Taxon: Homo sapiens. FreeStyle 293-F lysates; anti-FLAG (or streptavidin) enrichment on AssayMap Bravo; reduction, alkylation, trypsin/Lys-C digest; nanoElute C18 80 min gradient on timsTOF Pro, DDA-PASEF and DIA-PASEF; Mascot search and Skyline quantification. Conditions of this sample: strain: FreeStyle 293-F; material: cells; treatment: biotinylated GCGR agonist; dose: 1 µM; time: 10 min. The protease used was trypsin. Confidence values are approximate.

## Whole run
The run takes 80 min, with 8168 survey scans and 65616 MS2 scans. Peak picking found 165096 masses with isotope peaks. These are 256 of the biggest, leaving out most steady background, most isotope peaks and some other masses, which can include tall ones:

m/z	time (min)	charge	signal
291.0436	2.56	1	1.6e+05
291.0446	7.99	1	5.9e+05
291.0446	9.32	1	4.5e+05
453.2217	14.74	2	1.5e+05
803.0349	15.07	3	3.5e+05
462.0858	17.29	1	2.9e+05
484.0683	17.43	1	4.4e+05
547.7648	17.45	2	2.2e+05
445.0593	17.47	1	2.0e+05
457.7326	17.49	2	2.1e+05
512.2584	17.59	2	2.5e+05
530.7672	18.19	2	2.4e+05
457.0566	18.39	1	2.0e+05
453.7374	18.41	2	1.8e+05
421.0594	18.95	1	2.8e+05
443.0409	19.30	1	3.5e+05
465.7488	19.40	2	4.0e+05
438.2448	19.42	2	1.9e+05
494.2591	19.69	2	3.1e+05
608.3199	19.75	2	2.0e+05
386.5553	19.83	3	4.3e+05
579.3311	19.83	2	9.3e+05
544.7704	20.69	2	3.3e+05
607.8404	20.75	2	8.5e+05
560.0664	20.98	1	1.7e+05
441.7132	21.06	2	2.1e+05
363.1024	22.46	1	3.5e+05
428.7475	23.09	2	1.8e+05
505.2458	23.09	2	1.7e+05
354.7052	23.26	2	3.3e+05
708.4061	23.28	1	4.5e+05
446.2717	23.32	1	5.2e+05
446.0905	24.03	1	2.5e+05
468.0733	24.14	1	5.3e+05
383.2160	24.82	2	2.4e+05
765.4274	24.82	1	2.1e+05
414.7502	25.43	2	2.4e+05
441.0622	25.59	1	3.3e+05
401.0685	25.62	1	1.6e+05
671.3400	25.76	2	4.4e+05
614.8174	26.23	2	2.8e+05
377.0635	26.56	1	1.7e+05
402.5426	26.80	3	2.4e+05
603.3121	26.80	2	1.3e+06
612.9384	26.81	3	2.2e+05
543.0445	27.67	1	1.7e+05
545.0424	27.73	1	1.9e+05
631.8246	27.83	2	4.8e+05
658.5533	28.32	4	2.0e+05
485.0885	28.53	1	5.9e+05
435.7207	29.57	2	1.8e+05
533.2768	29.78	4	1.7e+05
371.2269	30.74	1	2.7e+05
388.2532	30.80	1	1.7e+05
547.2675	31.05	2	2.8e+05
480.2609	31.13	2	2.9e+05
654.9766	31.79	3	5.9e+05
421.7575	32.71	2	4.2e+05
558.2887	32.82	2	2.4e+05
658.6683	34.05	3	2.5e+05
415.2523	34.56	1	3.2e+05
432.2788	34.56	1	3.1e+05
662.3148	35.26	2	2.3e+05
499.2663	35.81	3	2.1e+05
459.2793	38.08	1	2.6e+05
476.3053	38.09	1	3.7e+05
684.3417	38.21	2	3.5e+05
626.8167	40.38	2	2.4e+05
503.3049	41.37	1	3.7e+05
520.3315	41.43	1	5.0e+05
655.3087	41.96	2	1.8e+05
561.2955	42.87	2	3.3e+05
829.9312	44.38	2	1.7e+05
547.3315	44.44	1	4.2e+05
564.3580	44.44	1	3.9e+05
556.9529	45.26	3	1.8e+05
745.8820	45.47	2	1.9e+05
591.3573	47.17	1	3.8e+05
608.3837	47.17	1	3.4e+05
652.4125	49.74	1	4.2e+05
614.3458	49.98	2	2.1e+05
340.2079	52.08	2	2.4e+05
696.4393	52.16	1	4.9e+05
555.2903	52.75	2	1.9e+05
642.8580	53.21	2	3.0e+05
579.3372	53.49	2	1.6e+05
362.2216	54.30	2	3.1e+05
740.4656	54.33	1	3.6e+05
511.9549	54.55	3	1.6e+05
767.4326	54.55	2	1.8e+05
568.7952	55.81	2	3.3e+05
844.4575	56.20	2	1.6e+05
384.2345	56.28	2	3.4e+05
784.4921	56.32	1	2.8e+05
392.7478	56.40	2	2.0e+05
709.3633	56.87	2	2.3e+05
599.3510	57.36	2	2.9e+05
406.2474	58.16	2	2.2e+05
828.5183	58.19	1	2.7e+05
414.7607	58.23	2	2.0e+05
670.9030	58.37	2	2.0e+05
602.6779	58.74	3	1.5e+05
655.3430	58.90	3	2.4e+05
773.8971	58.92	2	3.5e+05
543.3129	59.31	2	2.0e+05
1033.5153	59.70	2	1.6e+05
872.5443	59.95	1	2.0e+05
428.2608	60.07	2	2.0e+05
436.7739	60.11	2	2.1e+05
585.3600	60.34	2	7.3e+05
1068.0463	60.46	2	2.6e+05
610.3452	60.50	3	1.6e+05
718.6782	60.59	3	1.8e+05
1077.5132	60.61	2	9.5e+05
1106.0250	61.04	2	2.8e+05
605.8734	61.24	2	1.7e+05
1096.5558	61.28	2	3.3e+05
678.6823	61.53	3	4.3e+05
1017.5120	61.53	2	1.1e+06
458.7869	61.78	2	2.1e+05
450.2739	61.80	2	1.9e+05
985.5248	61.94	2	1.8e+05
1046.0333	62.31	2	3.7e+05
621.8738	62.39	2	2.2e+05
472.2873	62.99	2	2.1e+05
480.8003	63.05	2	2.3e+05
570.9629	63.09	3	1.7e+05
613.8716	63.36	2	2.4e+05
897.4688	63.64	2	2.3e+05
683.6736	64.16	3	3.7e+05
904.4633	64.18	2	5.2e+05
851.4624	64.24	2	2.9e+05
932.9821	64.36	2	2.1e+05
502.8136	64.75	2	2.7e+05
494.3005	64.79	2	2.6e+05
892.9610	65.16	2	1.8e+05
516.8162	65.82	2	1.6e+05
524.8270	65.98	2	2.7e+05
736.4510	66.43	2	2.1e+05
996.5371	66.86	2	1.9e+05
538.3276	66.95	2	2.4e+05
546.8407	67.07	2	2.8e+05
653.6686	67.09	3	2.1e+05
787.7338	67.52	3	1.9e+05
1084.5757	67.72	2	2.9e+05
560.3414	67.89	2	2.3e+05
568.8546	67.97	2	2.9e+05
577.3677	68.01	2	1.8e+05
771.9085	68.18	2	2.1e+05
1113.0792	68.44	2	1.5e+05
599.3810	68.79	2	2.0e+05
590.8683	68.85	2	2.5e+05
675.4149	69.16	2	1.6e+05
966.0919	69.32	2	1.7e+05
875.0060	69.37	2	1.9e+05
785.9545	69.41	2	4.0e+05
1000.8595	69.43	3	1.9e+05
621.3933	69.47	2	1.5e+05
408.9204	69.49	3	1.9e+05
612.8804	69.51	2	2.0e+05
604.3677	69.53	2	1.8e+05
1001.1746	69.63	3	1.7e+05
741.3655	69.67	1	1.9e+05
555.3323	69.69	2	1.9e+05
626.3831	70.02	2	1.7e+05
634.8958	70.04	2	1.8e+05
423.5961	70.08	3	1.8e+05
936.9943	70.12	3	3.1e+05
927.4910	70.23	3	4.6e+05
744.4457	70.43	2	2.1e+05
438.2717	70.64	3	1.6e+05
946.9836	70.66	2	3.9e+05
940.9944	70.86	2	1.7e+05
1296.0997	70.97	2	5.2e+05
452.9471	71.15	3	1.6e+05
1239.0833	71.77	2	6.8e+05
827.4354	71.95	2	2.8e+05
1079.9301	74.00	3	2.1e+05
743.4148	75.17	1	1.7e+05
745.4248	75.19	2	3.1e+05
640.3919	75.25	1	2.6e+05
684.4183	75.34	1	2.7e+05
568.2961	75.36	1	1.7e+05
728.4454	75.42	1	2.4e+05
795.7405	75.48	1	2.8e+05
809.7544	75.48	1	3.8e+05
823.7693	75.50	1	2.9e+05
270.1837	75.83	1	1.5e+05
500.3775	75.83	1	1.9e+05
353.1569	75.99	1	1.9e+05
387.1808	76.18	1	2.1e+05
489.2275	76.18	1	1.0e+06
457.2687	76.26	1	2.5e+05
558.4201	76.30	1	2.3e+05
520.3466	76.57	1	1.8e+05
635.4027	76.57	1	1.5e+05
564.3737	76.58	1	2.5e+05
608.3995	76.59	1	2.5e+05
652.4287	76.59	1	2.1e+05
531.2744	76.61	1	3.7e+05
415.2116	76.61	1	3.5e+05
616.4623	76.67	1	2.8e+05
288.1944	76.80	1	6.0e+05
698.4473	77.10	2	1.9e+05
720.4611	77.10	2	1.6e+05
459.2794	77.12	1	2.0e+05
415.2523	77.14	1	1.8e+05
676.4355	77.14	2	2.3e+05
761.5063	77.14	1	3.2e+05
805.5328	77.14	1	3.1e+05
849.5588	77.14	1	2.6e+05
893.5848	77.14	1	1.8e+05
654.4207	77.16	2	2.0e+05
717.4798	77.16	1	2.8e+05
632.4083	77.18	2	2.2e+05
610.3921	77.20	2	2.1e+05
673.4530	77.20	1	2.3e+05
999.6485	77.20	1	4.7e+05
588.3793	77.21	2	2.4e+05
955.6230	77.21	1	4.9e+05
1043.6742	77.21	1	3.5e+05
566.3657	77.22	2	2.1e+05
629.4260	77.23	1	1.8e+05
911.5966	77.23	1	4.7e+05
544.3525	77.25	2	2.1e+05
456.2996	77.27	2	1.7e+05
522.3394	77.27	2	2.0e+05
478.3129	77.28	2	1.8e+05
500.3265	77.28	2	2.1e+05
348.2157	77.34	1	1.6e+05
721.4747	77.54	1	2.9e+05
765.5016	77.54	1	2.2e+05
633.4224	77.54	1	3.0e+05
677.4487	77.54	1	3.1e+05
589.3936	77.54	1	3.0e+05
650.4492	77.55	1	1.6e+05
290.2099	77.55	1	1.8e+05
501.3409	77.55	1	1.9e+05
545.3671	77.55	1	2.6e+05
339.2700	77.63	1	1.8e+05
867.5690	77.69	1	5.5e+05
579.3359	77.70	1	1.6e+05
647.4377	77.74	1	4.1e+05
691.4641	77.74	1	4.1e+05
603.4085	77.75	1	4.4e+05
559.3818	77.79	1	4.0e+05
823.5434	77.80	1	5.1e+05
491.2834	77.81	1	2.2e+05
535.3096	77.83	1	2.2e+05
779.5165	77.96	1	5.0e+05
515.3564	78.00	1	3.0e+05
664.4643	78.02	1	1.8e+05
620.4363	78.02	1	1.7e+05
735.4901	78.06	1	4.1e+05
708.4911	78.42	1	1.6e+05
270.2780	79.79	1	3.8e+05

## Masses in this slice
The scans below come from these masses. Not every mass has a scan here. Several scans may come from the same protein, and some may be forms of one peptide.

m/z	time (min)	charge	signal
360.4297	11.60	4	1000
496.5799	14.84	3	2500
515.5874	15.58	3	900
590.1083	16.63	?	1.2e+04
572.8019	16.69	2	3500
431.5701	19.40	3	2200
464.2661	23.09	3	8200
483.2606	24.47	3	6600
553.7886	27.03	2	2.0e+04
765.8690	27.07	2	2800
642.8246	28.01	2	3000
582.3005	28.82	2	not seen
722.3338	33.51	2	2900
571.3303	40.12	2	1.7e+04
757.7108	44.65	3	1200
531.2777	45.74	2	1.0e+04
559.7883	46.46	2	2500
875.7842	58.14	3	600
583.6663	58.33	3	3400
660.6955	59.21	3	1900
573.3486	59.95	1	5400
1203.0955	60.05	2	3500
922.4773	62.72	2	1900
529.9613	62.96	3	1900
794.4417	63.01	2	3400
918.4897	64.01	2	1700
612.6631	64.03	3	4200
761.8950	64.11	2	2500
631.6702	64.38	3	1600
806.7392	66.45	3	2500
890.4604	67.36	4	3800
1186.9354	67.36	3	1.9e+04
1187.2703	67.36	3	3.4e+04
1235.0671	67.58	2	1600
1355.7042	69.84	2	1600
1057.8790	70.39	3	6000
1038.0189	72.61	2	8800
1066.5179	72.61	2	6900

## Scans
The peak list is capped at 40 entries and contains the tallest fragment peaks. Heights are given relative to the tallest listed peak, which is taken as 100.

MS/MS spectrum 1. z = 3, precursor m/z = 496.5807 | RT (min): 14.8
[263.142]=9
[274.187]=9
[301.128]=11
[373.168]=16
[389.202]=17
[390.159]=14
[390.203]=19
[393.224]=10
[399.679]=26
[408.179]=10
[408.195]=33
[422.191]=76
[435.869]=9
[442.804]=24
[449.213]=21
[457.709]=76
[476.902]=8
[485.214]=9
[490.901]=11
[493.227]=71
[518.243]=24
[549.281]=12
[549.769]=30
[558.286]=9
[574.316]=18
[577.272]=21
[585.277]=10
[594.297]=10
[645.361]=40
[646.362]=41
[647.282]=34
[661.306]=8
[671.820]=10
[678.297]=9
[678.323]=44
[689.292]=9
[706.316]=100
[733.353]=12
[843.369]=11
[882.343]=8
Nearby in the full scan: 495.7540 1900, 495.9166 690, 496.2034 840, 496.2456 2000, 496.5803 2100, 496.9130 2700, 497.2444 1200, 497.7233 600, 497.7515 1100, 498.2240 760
Sequences that fit:
#1 RYEQEHAAIQDK: 0.99
Identified fragments: y3-NH3 at 373.168, y3 at 390.203, int(HAAI) at 393.224, b6++ at 422.191, b3 at 449.213, b7++ at 457.709, prec-NH3+++ at 490.901, b8++ at 493.227, a4 at 549.281, b9++ at 549.769, y5 at 574.316, b4 at 577.272, y6 at 645.361, a5 at 678.323, b5-NH3 at 689.292, b5 at 706.316, b6 at 843.369

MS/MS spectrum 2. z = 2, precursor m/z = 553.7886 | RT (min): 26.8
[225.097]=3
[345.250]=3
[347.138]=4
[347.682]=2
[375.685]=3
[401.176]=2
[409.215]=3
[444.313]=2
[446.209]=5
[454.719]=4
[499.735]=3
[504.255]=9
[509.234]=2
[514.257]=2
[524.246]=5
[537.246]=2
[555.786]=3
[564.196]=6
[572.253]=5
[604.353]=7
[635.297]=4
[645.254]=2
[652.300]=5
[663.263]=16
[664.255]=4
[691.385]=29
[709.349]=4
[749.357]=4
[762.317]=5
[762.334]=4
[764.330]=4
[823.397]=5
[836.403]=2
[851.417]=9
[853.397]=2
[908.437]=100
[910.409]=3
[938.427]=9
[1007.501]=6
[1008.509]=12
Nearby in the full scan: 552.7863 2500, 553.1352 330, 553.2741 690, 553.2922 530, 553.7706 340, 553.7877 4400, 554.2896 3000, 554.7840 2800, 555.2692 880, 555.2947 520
Sequences that fit:
#1 VVGC(cam)SC(cam)VVVK: 0.99
Identified fragments: y3 at 345.250, int(SC(cam)V) at 347.138, y4 at 444.313, y8-NH3++ at 446.209, y8++ at 454.719, y9++ at 504.255, y5 at 604.353, b6-H2O at 645.254, b6 at 663.263, y6 at 691.385, b7 at 762.334, y7 at 851.417, y8 at 908.437, y9 at 1007.501

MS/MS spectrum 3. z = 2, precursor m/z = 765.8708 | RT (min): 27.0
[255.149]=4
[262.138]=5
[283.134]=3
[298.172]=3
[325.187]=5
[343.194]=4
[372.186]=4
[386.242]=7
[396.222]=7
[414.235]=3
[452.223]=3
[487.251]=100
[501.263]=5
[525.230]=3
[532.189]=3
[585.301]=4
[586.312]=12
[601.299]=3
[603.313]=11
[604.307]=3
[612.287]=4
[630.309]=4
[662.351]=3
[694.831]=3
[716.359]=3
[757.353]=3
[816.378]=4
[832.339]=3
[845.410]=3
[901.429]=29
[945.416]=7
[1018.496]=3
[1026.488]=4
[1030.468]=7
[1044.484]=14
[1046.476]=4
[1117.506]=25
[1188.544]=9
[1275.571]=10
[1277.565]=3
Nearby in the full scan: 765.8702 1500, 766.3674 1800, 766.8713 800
Sequences that fit:
#1 AALSASEGEEVPQDK: 0.99
Identified fragments: y2 at 262.138, b4-H2O at 325.187, b4 at 343.194, y3-H2O at 372.186, a5 at 386.242, b5-H2O at 396.222, b5 at 414.235, y4 at 487.251, b6 at 501.263, y5 at 586.312, b7 at 630.309, y13++ at 694.831, prec-NH3++ at 757.353, b9 at 816.378, y8 at 901.429, b10 at 945.416, b11-H2O at 1026.488, y9 at 1030.468, b11 at 1044.484, y10 at 1117.506, y11 at 1188.544, y12 at 1275.571

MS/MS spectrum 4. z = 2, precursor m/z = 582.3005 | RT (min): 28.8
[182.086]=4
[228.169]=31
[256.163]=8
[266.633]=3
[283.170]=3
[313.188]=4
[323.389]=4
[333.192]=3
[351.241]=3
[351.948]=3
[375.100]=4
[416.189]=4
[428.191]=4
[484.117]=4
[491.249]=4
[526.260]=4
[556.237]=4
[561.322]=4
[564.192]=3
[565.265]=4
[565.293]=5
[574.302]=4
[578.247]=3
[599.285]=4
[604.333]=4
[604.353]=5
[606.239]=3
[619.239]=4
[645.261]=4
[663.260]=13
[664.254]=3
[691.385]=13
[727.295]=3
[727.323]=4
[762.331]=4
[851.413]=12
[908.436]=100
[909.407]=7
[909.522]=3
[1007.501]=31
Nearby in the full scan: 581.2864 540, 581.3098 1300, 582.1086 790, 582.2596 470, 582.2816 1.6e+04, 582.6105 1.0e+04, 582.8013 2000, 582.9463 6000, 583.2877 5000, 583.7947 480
Relative to scan 2, this peptide measures about 57.02 Da heavier. Recurring here: that scan's y5, y6, y7, y8 and y9.
Sequences that fit:
#1 (cam)-VVGC(cam)SC(cam)VVVK: 0.85
Identified fragments: a2 at 228.169, b2 at 256.163, b3 at 313.188, y5 at 604.353, y6 at 691.385, y7 at 851.413, y8 at 908.436, y9 at 1007.501

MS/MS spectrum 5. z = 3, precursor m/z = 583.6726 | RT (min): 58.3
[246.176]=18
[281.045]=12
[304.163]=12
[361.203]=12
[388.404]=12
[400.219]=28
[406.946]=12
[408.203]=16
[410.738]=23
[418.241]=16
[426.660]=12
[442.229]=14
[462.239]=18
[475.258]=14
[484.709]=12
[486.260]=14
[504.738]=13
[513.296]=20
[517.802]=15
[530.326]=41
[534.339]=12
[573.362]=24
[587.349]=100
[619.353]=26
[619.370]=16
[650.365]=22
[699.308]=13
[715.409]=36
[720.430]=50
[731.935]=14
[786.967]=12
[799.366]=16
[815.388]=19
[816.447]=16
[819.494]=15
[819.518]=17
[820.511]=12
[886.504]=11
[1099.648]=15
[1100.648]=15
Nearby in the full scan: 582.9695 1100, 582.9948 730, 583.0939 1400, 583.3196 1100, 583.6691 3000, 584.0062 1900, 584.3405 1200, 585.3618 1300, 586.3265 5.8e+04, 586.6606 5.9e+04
Sequences that fit:
#1 (cam)-TQLLHLGLTQGLIER: 0.75
Identified fragments: y2 at 304.163, b3 at 400.219, b7++ at 410.738, b4 at 513.296, b9++ at 517.802, y4 at 530.326, y5 at 587.349, b5 at 650.365, y6 at 715.409, y13++ at 731.935, y14-H2O++ at 786.967, y7 at 816.447, y10 at 1099.648, y10 M+1 at 1100.648

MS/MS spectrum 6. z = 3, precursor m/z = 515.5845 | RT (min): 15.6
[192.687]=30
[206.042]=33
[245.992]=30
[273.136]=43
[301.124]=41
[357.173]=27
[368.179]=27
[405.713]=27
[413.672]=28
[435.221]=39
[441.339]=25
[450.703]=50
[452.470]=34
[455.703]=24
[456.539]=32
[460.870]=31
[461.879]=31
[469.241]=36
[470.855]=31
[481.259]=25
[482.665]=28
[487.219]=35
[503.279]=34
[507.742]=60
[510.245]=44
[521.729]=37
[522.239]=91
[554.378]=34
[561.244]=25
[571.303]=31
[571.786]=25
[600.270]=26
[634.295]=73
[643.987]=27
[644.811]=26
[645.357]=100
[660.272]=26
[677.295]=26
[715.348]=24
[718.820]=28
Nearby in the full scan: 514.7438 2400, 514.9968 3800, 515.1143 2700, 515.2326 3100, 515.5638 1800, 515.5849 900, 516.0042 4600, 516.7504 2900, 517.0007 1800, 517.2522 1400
Sequences that fit: none found

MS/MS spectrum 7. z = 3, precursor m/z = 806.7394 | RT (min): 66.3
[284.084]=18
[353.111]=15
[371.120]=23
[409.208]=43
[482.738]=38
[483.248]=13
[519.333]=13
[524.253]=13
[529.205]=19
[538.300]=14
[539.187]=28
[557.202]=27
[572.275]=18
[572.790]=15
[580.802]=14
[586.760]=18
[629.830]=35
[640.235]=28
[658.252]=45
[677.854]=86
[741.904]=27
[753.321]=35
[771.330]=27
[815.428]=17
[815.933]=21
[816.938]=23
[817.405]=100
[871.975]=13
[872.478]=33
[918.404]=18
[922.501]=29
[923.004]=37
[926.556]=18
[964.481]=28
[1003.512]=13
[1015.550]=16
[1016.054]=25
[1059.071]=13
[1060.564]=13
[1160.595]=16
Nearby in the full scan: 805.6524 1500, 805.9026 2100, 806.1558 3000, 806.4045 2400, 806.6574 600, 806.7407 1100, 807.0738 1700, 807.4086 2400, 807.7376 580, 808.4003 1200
Sequences that fit:
#1 (cam)-EDSWTLFKPPPVFPVDNSSAK: 0.55
#2 ED(cam)SWTLFKPPPVFPVDNSSAK: 0.10
#3 E(cam)DSWTLFKPPPVFPVDNSSAK: 0.10
Identified fragments (top candidate): b2-H2O at 284.084, b3-H2O at 371.120, y8++ at 409.208, y9++ at 482.738, b8-NH3++ at 524.253, int(PPPVF) at 538.300, b4-H2O at 557.202, b9-H2O++ at 572.275, y11++ at 580.802, b5-H2O at 658.252, y13++ at 677.854, y14++ at 741.904, b6-H2O at 771.330, y15++ at 815.428, y15++ M+1 at 815.933, y8 at 817.405, y16++ at 871.975, b7-H2O at 918.404, y17++ at 922.501, y17++ M+1 at 923.004, y9 at 964.481, y18++ at 1015.550, y18++ M+1 at 1016.054, y19++ at 1059.071, y11 at 1160.595

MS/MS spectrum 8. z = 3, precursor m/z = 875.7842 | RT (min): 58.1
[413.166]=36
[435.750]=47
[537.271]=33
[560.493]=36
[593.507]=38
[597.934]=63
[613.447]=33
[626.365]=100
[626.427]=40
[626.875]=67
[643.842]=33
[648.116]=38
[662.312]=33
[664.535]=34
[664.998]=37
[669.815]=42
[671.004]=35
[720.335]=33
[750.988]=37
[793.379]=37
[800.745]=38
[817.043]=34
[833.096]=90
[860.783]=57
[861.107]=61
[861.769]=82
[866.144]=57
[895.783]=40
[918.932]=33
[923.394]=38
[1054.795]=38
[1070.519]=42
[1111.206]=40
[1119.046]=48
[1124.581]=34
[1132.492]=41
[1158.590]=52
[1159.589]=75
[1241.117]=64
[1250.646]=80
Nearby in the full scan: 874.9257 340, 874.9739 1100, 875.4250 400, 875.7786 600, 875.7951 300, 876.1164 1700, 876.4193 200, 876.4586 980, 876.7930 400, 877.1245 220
Sequences that fit:
#1 APDELH(cam)YTYLDTFGRPVIVAYK: 0.30
#2 (cam)-APDELHYTYLDTFGRPVIVAYK: 0.05
Identified fragments (top candidate): b4 at 413.166, b6 at 720.335, b15++ at 918.932, b20++ at 1158.590

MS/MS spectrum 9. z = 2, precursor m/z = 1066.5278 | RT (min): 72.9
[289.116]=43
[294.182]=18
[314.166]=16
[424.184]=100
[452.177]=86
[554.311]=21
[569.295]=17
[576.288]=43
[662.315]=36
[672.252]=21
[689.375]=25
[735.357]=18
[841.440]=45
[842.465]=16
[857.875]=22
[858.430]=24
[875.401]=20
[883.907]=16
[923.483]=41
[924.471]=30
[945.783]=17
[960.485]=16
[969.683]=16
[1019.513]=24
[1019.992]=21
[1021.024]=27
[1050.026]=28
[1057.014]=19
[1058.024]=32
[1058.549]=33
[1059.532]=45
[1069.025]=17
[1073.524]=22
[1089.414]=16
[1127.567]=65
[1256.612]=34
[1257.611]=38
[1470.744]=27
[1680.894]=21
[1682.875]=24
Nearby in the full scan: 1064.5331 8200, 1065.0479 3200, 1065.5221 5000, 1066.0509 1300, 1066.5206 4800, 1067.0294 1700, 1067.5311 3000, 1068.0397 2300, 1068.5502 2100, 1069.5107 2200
Sequences that fit:
#1 (cam)-SSGYPLTIEGFAYLWSGAR: 0.40
Identified fragments: b3 at 289.116, a4 at 424.184, b4 at 452.177, y5 at 576.288, b6 at 662.315, y6 at 689.375, b8-H2O at 858.430, y8 at 923.483, prec-NH3++ at 1058.024, y10 at 1127.567, y11 at 1256.612, y11 M+1 at 1257.611, y13 at 1470.744, y15 at 1680.894

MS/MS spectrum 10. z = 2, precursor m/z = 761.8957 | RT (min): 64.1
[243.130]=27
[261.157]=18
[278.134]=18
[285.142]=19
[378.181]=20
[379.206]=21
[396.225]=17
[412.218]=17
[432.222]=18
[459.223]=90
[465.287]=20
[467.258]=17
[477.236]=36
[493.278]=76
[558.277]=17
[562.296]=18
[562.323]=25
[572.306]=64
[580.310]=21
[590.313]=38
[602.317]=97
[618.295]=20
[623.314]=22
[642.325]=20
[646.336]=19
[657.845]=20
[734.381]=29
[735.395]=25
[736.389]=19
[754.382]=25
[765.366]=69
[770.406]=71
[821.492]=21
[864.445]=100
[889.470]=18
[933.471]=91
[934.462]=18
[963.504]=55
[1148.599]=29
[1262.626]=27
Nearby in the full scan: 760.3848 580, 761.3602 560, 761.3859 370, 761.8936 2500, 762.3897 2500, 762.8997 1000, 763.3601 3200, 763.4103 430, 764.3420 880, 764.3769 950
Sequences that fit:
#1 FLNGQVVFEAWGR: 0.99
Identified fragments: b2 at 261.157, b4 at 432.222, y5 at 618.295, y11-NH3++ at 623.314, b6-NH3 at 642.325, y6 at 765.366, y7 at 864.445, y8 at 963.504, y10 at 1148.599, y11 at 1262.626

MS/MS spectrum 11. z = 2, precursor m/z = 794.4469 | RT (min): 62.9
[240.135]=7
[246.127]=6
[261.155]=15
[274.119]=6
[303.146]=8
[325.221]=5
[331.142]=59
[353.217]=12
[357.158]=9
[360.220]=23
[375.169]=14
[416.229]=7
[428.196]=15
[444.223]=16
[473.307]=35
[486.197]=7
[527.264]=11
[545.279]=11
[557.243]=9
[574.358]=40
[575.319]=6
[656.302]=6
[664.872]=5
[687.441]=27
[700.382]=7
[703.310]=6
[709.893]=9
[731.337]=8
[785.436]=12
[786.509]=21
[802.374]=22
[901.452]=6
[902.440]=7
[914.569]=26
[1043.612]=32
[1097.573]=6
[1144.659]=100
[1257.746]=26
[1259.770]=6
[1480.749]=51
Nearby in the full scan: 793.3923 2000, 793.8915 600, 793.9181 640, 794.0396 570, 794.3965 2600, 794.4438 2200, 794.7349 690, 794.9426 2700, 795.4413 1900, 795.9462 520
Sequences that fit:
#1 VAC(cam)ITEQVLTLVNK: 0.99
Identified fragments: y2 at 261.155, a3 at 303.146, b3 at 331.142, int(C(cam)IT-H2O) at 357.158, y3 at 360.220, int(C(cam)IT) at 375.169, b4 at 444.223, y4 at 473.307, b5-H2O at 527.264, b5 at 545.279, y5 at 574.358, b6-H2O at 656.302, y6 at 687.441, y12-H2O++ at 700.382, prec-H2O++ at 785.436, y7 at 786.509, b7 at 802.374, b8 at 901.452, y8 at 914.569, y9 at 1043.612, b10-H2O at 1097.573, y10 at 1144.659, y11 at 1257.746

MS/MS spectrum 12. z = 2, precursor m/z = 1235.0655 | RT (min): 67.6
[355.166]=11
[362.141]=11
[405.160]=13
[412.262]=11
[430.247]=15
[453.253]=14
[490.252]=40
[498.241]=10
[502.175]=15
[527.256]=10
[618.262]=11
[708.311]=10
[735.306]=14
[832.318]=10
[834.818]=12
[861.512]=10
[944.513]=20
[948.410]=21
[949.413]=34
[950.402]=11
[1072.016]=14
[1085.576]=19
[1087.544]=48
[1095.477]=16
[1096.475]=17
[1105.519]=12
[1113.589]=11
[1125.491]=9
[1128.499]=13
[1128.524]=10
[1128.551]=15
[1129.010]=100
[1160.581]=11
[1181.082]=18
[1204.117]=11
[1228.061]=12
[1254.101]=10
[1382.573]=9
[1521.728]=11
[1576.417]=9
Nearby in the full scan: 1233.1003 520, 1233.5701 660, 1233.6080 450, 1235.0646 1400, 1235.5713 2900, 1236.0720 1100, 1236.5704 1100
Sequences that fit:
#1 VNPFC(cam)C(cam)AVFSEAPNSWIVEDK: 0.90
Identified fragments: int(PFC(cam)) at 405.160, y4 at 490.252, b7-NH3 at 832.318, b8 at 948.410, y9 at 1087.544, b9 at 1095.477, b9 M+1 at 1096.475, y19++ at 1128.499, y13 at 1521.728

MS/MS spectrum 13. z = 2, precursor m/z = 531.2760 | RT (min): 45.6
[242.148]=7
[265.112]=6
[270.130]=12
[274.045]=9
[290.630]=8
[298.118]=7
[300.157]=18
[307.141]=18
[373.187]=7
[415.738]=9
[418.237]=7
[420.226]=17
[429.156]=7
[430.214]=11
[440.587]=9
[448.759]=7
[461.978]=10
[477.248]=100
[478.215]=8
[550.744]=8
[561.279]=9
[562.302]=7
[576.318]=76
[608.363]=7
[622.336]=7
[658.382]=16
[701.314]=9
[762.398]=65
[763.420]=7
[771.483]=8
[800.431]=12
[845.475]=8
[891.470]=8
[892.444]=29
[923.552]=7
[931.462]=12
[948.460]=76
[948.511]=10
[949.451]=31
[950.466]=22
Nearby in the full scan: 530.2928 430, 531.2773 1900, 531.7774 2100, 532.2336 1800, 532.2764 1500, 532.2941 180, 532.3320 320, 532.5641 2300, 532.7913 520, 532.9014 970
Sequences that fit:
#1 LGEWVGLC(cam)K: 0.99
Identified fragments: b3 at 300.157, y2 at 307.141, y6-NH3++ at 373.187, y3 at 420.226, int(VGLC(cam)) at 430.214, y4 at 477.248, y5 at 576.318, y6 at 762.398, y8 at 948.460

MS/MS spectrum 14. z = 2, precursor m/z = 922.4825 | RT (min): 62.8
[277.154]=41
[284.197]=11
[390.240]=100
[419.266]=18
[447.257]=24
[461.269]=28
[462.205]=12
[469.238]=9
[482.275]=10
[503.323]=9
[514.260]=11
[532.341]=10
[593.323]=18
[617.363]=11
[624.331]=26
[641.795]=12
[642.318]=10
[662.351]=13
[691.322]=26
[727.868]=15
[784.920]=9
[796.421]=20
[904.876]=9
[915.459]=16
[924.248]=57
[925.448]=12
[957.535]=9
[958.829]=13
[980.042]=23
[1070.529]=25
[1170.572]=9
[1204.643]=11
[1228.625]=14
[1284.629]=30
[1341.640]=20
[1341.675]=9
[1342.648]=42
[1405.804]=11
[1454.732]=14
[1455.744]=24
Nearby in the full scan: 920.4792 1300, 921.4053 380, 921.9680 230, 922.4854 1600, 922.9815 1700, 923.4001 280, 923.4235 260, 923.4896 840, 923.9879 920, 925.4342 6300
Sequences that fit:
#1 IYILGGGTSWTAYSLNK: 0.99
Identified fragments: b2 at 277.154, int(ILG) at 284.197, b3 at 390.240, int(YILG) at 447.257, y4 at 461.269, b4 at 503.323, b6 at 617.363, y5 at 624.331, y14++ at 727.868, y7 at 796.421, y10 at 1170.572, y12 at 1284.629, y13 at 1341.640, y14 at 1454.732, y14 M+1 at 1455.744

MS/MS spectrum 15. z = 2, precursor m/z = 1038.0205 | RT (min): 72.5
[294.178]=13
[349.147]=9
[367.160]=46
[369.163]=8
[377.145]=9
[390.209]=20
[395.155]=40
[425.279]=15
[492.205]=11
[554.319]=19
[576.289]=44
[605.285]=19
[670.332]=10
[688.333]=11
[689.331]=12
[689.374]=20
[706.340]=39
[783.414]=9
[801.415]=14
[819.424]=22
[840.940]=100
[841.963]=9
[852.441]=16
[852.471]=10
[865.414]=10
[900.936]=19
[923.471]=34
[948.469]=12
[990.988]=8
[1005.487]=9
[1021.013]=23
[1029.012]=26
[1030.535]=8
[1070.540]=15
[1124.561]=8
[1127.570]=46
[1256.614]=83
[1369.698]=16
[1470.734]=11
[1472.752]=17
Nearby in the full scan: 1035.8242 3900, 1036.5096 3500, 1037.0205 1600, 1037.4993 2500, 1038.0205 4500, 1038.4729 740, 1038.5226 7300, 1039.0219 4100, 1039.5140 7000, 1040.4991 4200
Sequences that fit:
#1 SSGYPLTIEGFAYLWSGAR: 0.99
Identified fragments: a4 at 367.160, b4-H2O at 377.145, y4 at 390.209, b4 at 395.155, int(PLTI) at 425.279, b5 at 492.205, int(PLTIE) at 554.319, y5 at 576.289, b7-H2O at 688.333, y6 at 689.374, b7 at 706.340, y14-H2O++ at 783.414, b8-H2O at 801.415, b8 at 819.424, y15++ at 840.940, y7 at 852.441, y8 at 923.471, b9 at 948.469, b10 at 1005.487, prec-H2O++ at 1029.012, y9 at 1070.540, y10 at 1127.570, y11 at 1256.614, y12 at 1369.698, y13 at 1470.734

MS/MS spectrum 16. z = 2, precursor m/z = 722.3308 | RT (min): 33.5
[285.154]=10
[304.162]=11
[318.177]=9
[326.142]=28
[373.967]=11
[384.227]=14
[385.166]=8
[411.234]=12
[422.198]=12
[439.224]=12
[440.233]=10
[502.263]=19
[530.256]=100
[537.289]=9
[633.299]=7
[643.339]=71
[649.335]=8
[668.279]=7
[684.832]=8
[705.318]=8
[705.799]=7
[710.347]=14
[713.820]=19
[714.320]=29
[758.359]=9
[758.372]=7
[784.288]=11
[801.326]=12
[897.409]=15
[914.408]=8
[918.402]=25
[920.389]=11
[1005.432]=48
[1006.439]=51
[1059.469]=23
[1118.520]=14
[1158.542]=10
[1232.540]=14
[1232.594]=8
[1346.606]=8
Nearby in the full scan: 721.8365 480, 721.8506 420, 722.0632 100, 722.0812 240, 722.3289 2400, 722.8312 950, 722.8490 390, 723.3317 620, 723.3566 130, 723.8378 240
Sequences that fit:
#1 PNNLSC(cam)DLPEER: 0.99
Identified fragments: y2 at 304.162, b3 at 326.142, a4 at 411.234, b4-NH3 at 422.198, b4 at 439.224, y4 at 530.256, y5 at 643.339, b6-H2O at 668.279, prec-NH3++ at 713.820, prec-NH3++ M+1 at 714.320, y6 at 758.372, b7-NH3 at 784.288, b7 at 801.326, b8 at 914.408, y7 at 918.402, y8 at 1005.432, y8 M+1 at 1006.439, y9 at 1118.520, y10 at 1232.540, y11 at 1346.606

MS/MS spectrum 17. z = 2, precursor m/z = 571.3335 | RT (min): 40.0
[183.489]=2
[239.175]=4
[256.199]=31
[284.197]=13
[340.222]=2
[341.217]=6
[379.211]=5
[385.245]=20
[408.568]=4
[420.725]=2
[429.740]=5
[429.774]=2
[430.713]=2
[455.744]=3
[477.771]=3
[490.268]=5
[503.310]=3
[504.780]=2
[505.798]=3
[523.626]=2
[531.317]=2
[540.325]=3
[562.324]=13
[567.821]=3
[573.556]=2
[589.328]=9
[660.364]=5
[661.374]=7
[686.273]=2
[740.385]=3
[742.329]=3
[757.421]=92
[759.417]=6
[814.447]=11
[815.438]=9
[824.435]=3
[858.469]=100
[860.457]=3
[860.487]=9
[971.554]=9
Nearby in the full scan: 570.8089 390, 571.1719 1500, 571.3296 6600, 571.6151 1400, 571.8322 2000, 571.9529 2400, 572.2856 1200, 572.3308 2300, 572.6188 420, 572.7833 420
Sequences that fit:
#1 LGLTPEQKQK: 0.99
Identified fragments: a3 at 256.199, b3 at 284.197, y6++ at 379.211, b4 at 385.245, y7++ at 429.740, y8-NH3++ at 477.771, prec-H2O++ at 562.324, y5 at 660.364, y6 at 757.421, y7 at 858.469, y8 at 971.554

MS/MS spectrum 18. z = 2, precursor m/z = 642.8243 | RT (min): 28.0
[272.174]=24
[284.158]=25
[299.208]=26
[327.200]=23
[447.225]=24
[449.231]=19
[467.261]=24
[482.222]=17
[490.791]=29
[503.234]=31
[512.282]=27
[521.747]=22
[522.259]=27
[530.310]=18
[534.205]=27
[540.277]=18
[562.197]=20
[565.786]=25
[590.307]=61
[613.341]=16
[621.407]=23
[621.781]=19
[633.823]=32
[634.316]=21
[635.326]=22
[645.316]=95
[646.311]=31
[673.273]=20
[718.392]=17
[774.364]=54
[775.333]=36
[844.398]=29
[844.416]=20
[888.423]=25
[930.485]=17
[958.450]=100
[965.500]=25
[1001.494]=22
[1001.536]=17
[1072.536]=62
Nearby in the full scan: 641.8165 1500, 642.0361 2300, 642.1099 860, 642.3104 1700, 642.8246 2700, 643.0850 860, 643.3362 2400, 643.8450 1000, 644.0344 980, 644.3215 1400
Sequences that fit:
#1 (cam)-VGLNAQAAC(cam)APR: 0.65
Identified fragments: y2 at 272.174, a3 at 299.208, b3 at 327.200, y4 at 503.234, b5 at 512.282, prec-H2O++ at 633.823, prec-NH3++ at 634.316, y6 at 645.316, y8 at 844.416, y9 at 958.450

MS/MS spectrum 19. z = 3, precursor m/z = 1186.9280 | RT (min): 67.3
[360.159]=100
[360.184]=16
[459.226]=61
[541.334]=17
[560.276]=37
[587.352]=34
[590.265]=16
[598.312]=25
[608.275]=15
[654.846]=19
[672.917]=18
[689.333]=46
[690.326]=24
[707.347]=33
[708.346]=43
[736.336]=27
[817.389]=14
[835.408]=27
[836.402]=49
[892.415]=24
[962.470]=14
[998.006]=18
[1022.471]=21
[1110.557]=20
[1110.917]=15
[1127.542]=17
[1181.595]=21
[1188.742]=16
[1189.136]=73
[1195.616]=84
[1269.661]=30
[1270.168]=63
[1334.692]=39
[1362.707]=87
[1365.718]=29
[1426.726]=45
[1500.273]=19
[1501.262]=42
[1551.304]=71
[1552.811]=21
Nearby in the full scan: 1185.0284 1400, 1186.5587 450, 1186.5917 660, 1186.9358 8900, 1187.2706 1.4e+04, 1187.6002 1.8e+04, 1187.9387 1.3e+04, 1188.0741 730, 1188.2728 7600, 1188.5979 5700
Sequences that fit:
#1 VMEVTFQGEYPATLVSQGAEIIPSGTEHPVFPK: 0.90
Identified fragments: b3 at 360.159, b4 at 459.226, b5 at 560.276, y5 at 587.352, y11++ at 598.312, y12++ at 654.846, b6-H2O at 689.333, b6 at 707.347, b7-H2O at 817.389, b7 at 835.408, b8 at 892.415, y11 at 1195.616, y24++ at 1269.661, y24++ M+1 at 1270.168, y26++ at 1362.707, y27++ at 1426.726, y28++ at 1500.273

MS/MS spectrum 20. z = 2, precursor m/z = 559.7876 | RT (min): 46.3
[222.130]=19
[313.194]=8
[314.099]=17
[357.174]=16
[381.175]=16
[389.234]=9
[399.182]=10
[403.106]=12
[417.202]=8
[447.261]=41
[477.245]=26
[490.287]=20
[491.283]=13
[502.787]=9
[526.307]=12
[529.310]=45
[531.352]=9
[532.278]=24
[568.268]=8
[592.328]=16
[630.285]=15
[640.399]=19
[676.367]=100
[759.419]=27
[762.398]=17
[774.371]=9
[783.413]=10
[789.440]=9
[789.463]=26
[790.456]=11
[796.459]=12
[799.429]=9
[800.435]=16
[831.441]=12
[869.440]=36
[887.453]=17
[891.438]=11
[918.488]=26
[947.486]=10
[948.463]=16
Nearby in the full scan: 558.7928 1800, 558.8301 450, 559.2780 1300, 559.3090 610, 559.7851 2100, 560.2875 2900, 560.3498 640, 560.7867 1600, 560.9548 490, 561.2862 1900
Sequences that fit:
#1 (cam)-LGEWVGLC(cam)K: 0.40
Identified fragments: b3 at 357.174, y4 at 477.245, y6 at 762.398, y7 at 891.438, y8 at 948.463

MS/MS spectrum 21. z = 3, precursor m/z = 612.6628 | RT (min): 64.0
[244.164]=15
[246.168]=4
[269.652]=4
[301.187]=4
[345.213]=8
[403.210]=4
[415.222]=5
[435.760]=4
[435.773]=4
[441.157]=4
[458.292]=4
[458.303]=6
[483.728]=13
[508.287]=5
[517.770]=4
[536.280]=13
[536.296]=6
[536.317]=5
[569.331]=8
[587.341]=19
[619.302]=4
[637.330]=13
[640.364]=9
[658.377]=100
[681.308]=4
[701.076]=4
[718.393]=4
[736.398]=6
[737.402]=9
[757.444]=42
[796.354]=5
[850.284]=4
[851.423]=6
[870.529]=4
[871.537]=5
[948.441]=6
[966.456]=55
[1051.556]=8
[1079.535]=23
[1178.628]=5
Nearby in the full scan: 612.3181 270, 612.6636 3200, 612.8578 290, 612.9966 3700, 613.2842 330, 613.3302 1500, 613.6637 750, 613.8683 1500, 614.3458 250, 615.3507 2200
Sequences that fit:
#1 GLEHVTVDDLVAEITPK: 0.99
Identified fragments: y2 at 244.164, y3 at 345.213, y8++ at 435.773, y4 at 458.292, b9++ at 483.728, a5 at 508.287, b5 at 536.280, y5-H2O at 569.331, y5 at 587.341, b6 at 637.330, y6-H2O at 640.364, y6 at 658.377, b7-H2O at 718.393, b7 at 736.398, y7 at 757.444, b8 at 851.423, y8 at 870.529, y8 M+1 at 871.537, b9-H2O at 948.441, b9 at 966.456, b10 at 1079.535

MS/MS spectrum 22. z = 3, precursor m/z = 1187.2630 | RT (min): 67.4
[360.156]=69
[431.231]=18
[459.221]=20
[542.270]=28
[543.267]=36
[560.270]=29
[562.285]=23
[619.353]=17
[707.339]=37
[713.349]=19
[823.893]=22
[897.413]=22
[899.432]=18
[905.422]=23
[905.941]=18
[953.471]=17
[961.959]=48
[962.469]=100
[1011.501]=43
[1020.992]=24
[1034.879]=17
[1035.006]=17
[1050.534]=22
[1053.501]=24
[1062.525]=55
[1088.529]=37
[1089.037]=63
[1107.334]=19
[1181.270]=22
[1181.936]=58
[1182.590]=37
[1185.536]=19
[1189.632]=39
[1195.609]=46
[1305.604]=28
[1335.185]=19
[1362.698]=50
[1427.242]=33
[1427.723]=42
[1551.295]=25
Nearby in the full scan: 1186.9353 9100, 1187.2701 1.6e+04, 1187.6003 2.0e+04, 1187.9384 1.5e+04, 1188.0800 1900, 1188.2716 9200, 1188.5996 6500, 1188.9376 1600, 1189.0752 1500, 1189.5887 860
Sequences that fit:
#1 VMEVTFQGEYPATLVSQGAEIIPSGTEHPVFPK selected as M+1: 0.40
#2 VMEVTFQ(deam)GEYPATLVSQGAEIIPSGTEHPVFPK: 0.20
Identified fragments (top candidate): b3 at 360.156, a4 at 431.231, b4 at 459.221, b5-H2O at 542.270, b5 at 560.270, b6 at 707.339, y9 at 1011.501, prec-NH3+++ at 1181.270, y11 at 1195.609, y26++ at 1362.698

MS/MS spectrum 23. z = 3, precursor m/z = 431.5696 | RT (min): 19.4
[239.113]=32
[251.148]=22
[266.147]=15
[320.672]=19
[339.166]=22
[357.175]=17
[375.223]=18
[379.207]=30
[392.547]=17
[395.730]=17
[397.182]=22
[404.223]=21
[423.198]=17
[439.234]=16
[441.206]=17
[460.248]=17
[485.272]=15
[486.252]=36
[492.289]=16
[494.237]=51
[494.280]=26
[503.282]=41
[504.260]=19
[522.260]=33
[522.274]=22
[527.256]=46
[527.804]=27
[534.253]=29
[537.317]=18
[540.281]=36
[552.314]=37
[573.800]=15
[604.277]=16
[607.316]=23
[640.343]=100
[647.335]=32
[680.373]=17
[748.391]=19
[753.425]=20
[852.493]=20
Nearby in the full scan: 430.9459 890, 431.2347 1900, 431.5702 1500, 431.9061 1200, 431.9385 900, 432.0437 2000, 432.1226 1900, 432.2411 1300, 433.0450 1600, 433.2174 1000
Sequences that fit:
#1 THTTVIHQLDK: 0.99
Identified fragments: b2 at 239.113, int(IH) at 251.148, y5++ at 320.672, int(QLD) at 357.175, y3 at 375.223, int(IHQ) at 379.207, b4-H2O at 423.198, b4 at 441.206, y4-H2O at 485.272, y4-NH3 at 486.252, int(IHQL) at 492.289, int(HQLD) at 494.237, y4 at 503.282, b5-H2O at 522.274, y9++ at 527.804, b5 at 540.281, b10++ at 573.800, y5 at 640.343, y6 at 753.425, y7 at 852.493

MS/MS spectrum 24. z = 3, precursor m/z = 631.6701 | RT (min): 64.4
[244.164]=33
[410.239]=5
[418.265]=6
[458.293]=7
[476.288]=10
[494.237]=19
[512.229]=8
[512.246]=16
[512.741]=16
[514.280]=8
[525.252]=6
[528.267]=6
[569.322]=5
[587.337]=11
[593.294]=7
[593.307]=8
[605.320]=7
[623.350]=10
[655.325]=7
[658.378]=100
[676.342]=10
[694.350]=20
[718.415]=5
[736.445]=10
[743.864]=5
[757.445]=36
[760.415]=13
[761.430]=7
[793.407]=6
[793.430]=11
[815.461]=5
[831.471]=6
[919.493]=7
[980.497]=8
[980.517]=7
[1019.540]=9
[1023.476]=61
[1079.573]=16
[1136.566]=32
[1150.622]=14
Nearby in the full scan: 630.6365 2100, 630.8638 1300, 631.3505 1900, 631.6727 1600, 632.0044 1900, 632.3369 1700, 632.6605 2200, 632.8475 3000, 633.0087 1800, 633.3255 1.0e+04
Against scan 21, the neutral mass is about 57.02 Da heavier. Shared peaks include scan 21's y2, y4, y5, y6 and y7. Moved by the same mass, divided by the ion's charge: that scan's b5 to 593.307, b6 to 694.350, b7 to 793.430, b9 to 1023.476, b9++ to 512.246.
Sequences that fit:
#1 (cam)-GLEHVTVDDLVAEITPK: 0.60
#2 GLEH(cam)VTVDDLVAEITPK: 0.15
Identified fragments (top candidate): y2 at 244.164, y4 at 458.293, b4 at 494.237, b9++ at 512.246, y5-H2O at 569.322, y5 at 587.337, b5 at 593.307, y6 at 658.378, b6-H2O at 676.342, b6 at 694.350, y7 at 757.445, y14-NH3++ at 760.415, b7 at 793.430, b9 at 1023.476, b10 at 1136.566

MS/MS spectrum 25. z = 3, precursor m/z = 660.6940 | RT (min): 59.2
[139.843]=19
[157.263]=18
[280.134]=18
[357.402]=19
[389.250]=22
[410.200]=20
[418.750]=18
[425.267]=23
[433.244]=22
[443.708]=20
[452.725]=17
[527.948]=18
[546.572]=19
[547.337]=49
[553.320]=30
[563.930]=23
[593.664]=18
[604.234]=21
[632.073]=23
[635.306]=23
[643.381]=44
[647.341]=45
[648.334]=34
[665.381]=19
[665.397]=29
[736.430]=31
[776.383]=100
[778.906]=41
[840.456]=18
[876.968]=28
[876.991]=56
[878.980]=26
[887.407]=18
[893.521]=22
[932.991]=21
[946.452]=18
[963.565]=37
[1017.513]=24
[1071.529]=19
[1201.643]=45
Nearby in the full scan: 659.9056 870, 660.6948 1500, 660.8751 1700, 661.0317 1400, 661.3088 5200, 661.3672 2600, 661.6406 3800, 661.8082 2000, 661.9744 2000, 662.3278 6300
Sequences that fit:
#1 VQSLTHILALQEEELTR: 0.90
Identified fragments: y3 at 389.250, y7-H2O++ at 443.708, y7++ at 452.725, y5 at 647.341, b6-H2O at 648.334, y6 at 776.383, y15++ at 876.968, y7-NH3 at 887.407, b9 at 963.565, y8 at 1017.513, y9-NH3 at 1071.529, y10 at 1201.643

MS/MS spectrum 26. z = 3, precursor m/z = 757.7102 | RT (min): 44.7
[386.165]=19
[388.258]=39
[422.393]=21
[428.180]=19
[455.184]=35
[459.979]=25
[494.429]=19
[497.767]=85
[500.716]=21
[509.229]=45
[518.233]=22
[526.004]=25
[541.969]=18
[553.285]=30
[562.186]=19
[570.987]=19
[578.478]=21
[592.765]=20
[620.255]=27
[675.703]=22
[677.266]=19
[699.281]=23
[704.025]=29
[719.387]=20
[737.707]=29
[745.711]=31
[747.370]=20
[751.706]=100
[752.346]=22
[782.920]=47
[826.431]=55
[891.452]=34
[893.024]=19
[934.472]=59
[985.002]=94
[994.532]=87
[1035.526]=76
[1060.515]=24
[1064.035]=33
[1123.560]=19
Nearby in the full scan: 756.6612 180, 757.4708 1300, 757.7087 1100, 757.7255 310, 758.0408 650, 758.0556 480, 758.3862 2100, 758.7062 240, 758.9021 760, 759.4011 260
Sequences that fit:
#1 (cam)-SGTTSESGALSLEPSHIGDLQK: 0.30
Identified fragments: b4-H2O at 386.165, y3 at 388.258, y9++ at 497.767, y10-H2O++ at 553.285, b6 at 620.255, prec-H2O+++ at 751.706, y15++ at 782.920, y16++ at 826.431, y18++ at 934.472, y19++ at 985.002, y9 at 994.532, y20++ at 1035.526, y21++ at 1064.035, y10 at 1123.560

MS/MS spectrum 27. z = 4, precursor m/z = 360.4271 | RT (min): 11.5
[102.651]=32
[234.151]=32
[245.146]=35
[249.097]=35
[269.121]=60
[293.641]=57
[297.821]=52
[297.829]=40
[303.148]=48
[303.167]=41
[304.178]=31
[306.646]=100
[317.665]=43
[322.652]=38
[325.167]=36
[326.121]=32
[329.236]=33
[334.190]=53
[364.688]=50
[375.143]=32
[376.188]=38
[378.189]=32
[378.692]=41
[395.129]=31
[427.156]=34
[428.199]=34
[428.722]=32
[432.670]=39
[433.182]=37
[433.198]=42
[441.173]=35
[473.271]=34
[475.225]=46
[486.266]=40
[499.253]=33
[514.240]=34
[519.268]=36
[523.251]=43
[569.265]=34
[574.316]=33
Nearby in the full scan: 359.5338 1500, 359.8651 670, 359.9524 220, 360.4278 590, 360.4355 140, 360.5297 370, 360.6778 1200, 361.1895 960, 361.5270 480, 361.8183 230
Sequences that fit: unknown

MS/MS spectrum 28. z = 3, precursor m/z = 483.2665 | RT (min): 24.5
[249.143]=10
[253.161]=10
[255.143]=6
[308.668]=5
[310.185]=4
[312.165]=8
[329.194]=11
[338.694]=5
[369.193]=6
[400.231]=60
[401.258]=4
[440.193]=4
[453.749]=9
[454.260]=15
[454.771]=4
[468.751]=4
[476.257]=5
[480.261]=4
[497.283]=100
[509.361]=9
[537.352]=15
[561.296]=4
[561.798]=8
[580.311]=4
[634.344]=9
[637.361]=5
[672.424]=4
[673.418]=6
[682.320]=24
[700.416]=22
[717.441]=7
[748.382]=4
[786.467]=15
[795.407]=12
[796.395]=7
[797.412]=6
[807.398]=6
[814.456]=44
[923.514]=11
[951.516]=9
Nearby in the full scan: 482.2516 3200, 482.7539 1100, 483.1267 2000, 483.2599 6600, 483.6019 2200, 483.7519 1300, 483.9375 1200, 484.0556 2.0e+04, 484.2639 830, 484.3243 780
Sequences that fit:
#1 (cam)-LRPLYNHPAGPR: 0.70
Identified fragments: y5++ at 249.143, y2-NH3 at 255.143, b2-NH3 at 310.185, y3-NH3 at 312.165, y3 at 329.194, y4 at 400.231, b7++ at 476.257, y5-NH3 at 480.261, y5 at 497.283, b4 at 537.352, y10++ at 561.296, b10-NH3++ at 580.311, y6 at 634.344, a5 at 672.424, b5 at 700.416, y7 at 748.382, a6 at 786.467, b6 at 814.456, b7 at 951.516

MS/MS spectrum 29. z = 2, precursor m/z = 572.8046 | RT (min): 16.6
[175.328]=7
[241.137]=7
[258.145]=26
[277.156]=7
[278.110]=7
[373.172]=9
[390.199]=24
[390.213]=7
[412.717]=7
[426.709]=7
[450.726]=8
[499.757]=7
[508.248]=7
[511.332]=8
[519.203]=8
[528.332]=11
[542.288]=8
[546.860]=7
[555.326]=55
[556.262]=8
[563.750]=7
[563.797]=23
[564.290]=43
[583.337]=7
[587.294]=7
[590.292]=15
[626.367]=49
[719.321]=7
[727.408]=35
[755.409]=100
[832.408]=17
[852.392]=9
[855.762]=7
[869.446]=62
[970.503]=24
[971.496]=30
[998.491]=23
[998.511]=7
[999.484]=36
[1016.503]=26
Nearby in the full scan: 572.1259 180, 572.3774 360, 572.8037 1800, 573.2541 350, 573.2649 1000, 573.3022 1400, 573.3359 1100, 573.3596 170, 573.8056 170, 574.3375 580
Sequences that fit:
#1 (cam)-VRIEAENEK: 0.65
Identified fragments: y2-H2O at 258.145, y3-NH3 at 373.172, y3 at 390.199, b7-NH3++ at 426.709, b8++ at 499.757, b4 at 555.326, prec-H2O++ at 563.797, prec-NH3++ at 564.290, b5 at 626.367, y6 at 719.321, a6 at 727.408, b6 at 755.409, y7 at 832.408, b7 at 869.446, y8-H2O at 970.503, y8-NH3 at 971.496, b8 at 998.491

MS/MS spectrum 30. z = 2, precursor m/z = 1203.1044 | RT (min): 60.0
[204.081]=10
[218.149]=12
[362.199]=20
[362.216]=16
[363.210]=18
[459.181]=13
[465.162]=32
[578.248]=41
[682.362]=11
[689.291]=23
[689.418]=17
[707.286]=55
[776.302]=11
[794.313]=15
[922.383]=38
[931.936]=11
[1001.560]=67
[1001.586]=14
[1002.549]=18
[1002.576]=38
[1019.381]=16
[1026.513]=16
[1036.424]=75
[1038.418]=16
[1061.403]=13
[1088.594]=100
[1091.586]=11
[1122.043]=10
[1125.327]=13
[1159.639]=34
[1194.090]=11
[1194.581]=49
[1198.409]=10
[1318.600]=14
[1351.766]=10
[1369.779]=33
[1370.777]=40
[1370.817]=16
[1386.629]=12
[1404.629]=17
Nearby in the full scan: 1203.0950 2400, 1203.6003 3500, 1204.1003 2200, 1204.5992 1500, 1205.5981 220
Sequences that fit:
#1 (cam)-DYEIESQNPLASPTNTLLGSAK: 0.75
Identified fragments: y2 at 218.149, y4 at 362.199, int(ESQN) at 459.181, b3 at 465.162, b4 at 578.248, b5-H2O at 689.291, y7 at 689.418, b5 at 707.286, b6-H2O at 776.302, b6 at 794.313, b7 at 922.383, y10 at 1001.560, b8-NH3 at 1019.381, b8 at 1036.424, y11 at 1088.594, y12 at 1159.639, prec-H2O++ at 1194.090, prec-NH3++ at 1194.581, y14-H2O at 1351.766, y14 at 1369.779, y14 M+1 at 1370.777, b12-H2O at 1386.629, b12 at 1404.629

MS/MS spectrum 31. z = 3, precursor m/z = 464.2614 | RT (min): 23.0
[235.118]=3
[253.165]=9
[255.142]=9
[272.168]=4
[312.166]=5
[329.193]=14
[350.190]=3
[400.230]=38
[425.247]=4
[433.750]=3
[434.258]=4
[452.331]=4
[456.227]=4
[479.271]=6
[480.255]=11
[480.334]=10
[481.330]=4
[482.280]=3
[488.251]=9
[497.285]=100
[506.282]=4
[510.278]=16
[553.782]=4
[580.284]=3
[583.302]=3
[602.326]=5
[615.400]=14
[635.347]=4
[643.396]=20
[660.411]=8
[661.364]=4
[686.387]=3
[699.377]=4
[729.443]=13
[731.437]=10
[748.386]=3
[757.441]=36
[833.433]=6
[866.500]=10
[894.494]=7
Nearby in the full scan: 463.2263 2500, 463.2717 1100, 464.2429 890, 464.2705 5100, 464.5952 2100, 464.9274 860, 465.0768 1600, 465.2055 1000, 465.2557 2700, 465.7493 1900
Sequences that fit:
#1 LRPLYNHPAGPR: 0.99
Identified fragments: int(HP) at 235.118, b2-NH3 at 253.165, y2-NH3 at 255.142, y2 at 272.168, y3-NH3 at 312.166, y3 at 329.193, y4 at 400.230, y8++ at 456.227, y5-NH3 at 480.255, b4 at 480.334, int(PLYN) at 488.251, y5 at 497.285, a5 at 615.400, b5 at 643.396, a6 at 729.443, y7 at 748.386, b6 at 757.441, a7 at 866.500, b7 at 894.494

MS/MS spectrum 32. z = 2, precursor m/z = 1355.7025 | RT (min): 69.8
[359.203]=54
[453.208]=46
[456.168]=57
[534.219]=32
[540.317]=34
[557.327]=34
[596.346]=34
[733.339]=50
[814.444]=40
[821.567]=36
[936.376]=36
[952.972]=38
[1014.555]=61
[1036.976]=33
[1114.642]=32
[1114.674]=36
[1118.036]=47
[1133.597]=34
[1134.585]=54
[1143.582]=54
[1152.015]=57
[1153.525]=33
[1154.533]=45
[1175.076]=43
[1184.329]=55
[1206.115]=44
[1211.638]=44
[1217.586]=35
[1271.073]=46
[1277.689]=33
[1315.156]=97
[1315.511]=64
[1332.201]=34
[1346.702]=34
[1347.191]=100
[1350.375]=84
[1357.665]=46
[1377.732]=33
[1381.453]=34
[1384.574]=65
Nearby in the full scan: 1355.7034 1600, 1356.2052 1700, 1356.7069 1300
Sequences that fit:
#1 GLTTLAGYQTLGEEYVSIIQVDPSR: 0.60
#2 SLYNLGGNKSISISVAAGGSRAGGFGGGR: 0.05
Identified fragments (top candidate): y3 at 359.203, b6 at 557.327, b7-H2O at 596.346, y7 at 814.444, y9 at 1014.555, prec-H2O++ at 1346.702, prec-NH3++ at 1347.191

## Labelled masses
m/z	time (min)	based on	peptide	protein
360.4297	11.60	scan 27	unknown	-
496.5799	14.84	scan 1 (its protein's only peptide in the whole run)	RYEQEHAAIQDK	CHCHD6 (rests on one peptide)
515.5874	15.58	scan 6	unknown	-
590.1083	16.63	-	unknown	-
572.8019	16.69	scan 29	(cam)-VRIEAENEK (uncertain)	FMR1, if the peptide is right
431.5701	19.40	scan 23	THTTVIHQLDK	LETMD1
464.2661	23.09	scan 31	LRPLYNHPAGPR	MPC2
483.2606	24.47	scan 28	(cam)-LRPLYNHPAGPR (uncertain)	MPC2, if the peptide is right
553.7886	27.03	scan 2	VVGC(cam)SC(cam)VVVK	RPS12
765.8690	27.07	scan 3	AALSASEGEEVPQDK	AIFM1
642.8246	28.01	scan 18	(cam)-VGLNAQAAC(cam)APR (uncertain)	NES, if the peptide is right
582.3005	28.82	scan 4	(cam)-VVGC(cam)SC(cam)VVVK	RPS12
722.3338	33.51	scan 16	PNNLSC(cam)DLPEER	KLHDC10
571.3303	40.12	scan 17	LGLTPEQKQK	AIFM1
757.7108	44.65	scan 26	(cam)-SGTTSESGALSLEPSHIGDLQK (only a guess)	NUFIP2, if the peptide is right
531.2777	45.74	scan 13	LGEWVGLC(cam)K	RPS12
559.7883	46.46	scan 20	(cam)-LGEWVGLC(cam)K (only a guess)	RPS12, if the peptide is right
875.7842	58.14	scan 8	APDELH(cam)YTYLDTFGRPVIVAYK (only a guess)	RPN1, if the peptide is right
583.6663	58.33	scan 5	(cam)-TQLLHLGLTQGLIER (uncertain)	KLHDC10, if the peptide is right
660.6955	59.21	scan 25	VQSLTHILALQEEELTR	CCHCR1
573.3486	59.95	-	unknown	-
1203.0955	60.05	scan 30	(cam)-DYEIESQNPLASPTNTLLGSAK (uncertain)	NUFIP2, if the peptide is right
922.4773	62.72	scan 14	IYILGGGTSWTAYSLNK	KLHDC10
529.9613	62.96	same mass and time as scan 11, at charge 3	VAC(cam)ITEQVLTLVNK	RPN1
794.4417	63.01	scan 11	VAC(cam)ITEQVLTLVNK	RPN1
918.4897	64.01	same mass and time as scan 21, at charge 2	GLEHVTVDDLVAEITPK	ENY2
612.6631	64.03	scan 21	GLEHVTVDDLVAEITPK	ENY2
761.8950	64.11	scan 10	FLNGQVVFEAWGR	DIPK2A
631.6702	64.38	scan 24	(cam)-GLEHVTVDDLVAEITPK (uncertain)	ENY2, if the peptide is right
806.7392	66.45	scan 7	(cam)-EDSWTLFKPPPVFPVDNSSAK (uncertain)	NUFIP2, if the peptide is right
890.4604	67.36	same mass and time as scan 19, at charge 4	VMEVTFQGEYPATLVSQGAEIIPSGTEHPVFPK	NUFIP2
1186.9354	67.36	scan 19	VMEVTFQGEYPATLVSQGAEIIPSGTEHPVFPK	NUFIP2
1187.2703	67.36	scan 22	VMEVTFQGEYPATLVSQGAEIIPSGTEHPVFPK selected as M+1 (only a guess)	NUFIP2, if the peptide is right
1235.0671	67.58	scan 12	VNPFC(cam)C(cam)AVFSEAPNSWIVEDK	SLFN11
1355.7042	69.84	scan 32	GLTTLAGYQTLGEEYVSIIQVDPSR (uncertain)	PEX10, if the peptide is right
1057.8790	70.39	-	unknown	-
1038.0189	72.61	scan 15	SSGYPLTIEGFAYLWSGAR	HNRNPUL1
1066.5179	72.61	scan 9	(cam)-SSGYPLTIEGFAYLWSGAR (only a guess)	HNRNPUL1, if the peptide is right

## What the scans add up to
- Scans 2, 4 and 13: 2 peptides of Small ribosomal subunit protein eS12 (RPS12, P25398). These scans cover residues 85-93 and 103-112 of its 132 residues. Scan 20 may belong here too.
- Scans 3 and 17: 2 peptides of Apoptosis-inducing factor 1, mitochondrial (AIFM1, O95831). These scans cover residues 102-111 and 113-127 of its 613 residues.
- Scans 14 and 16: 2 peptides of Kelch domain-containing protein 10 (KLHDC10, Q6PID8). These scans cover residues 249-260 and 272-288 of its 442 residues. Scan 5 may belong here too.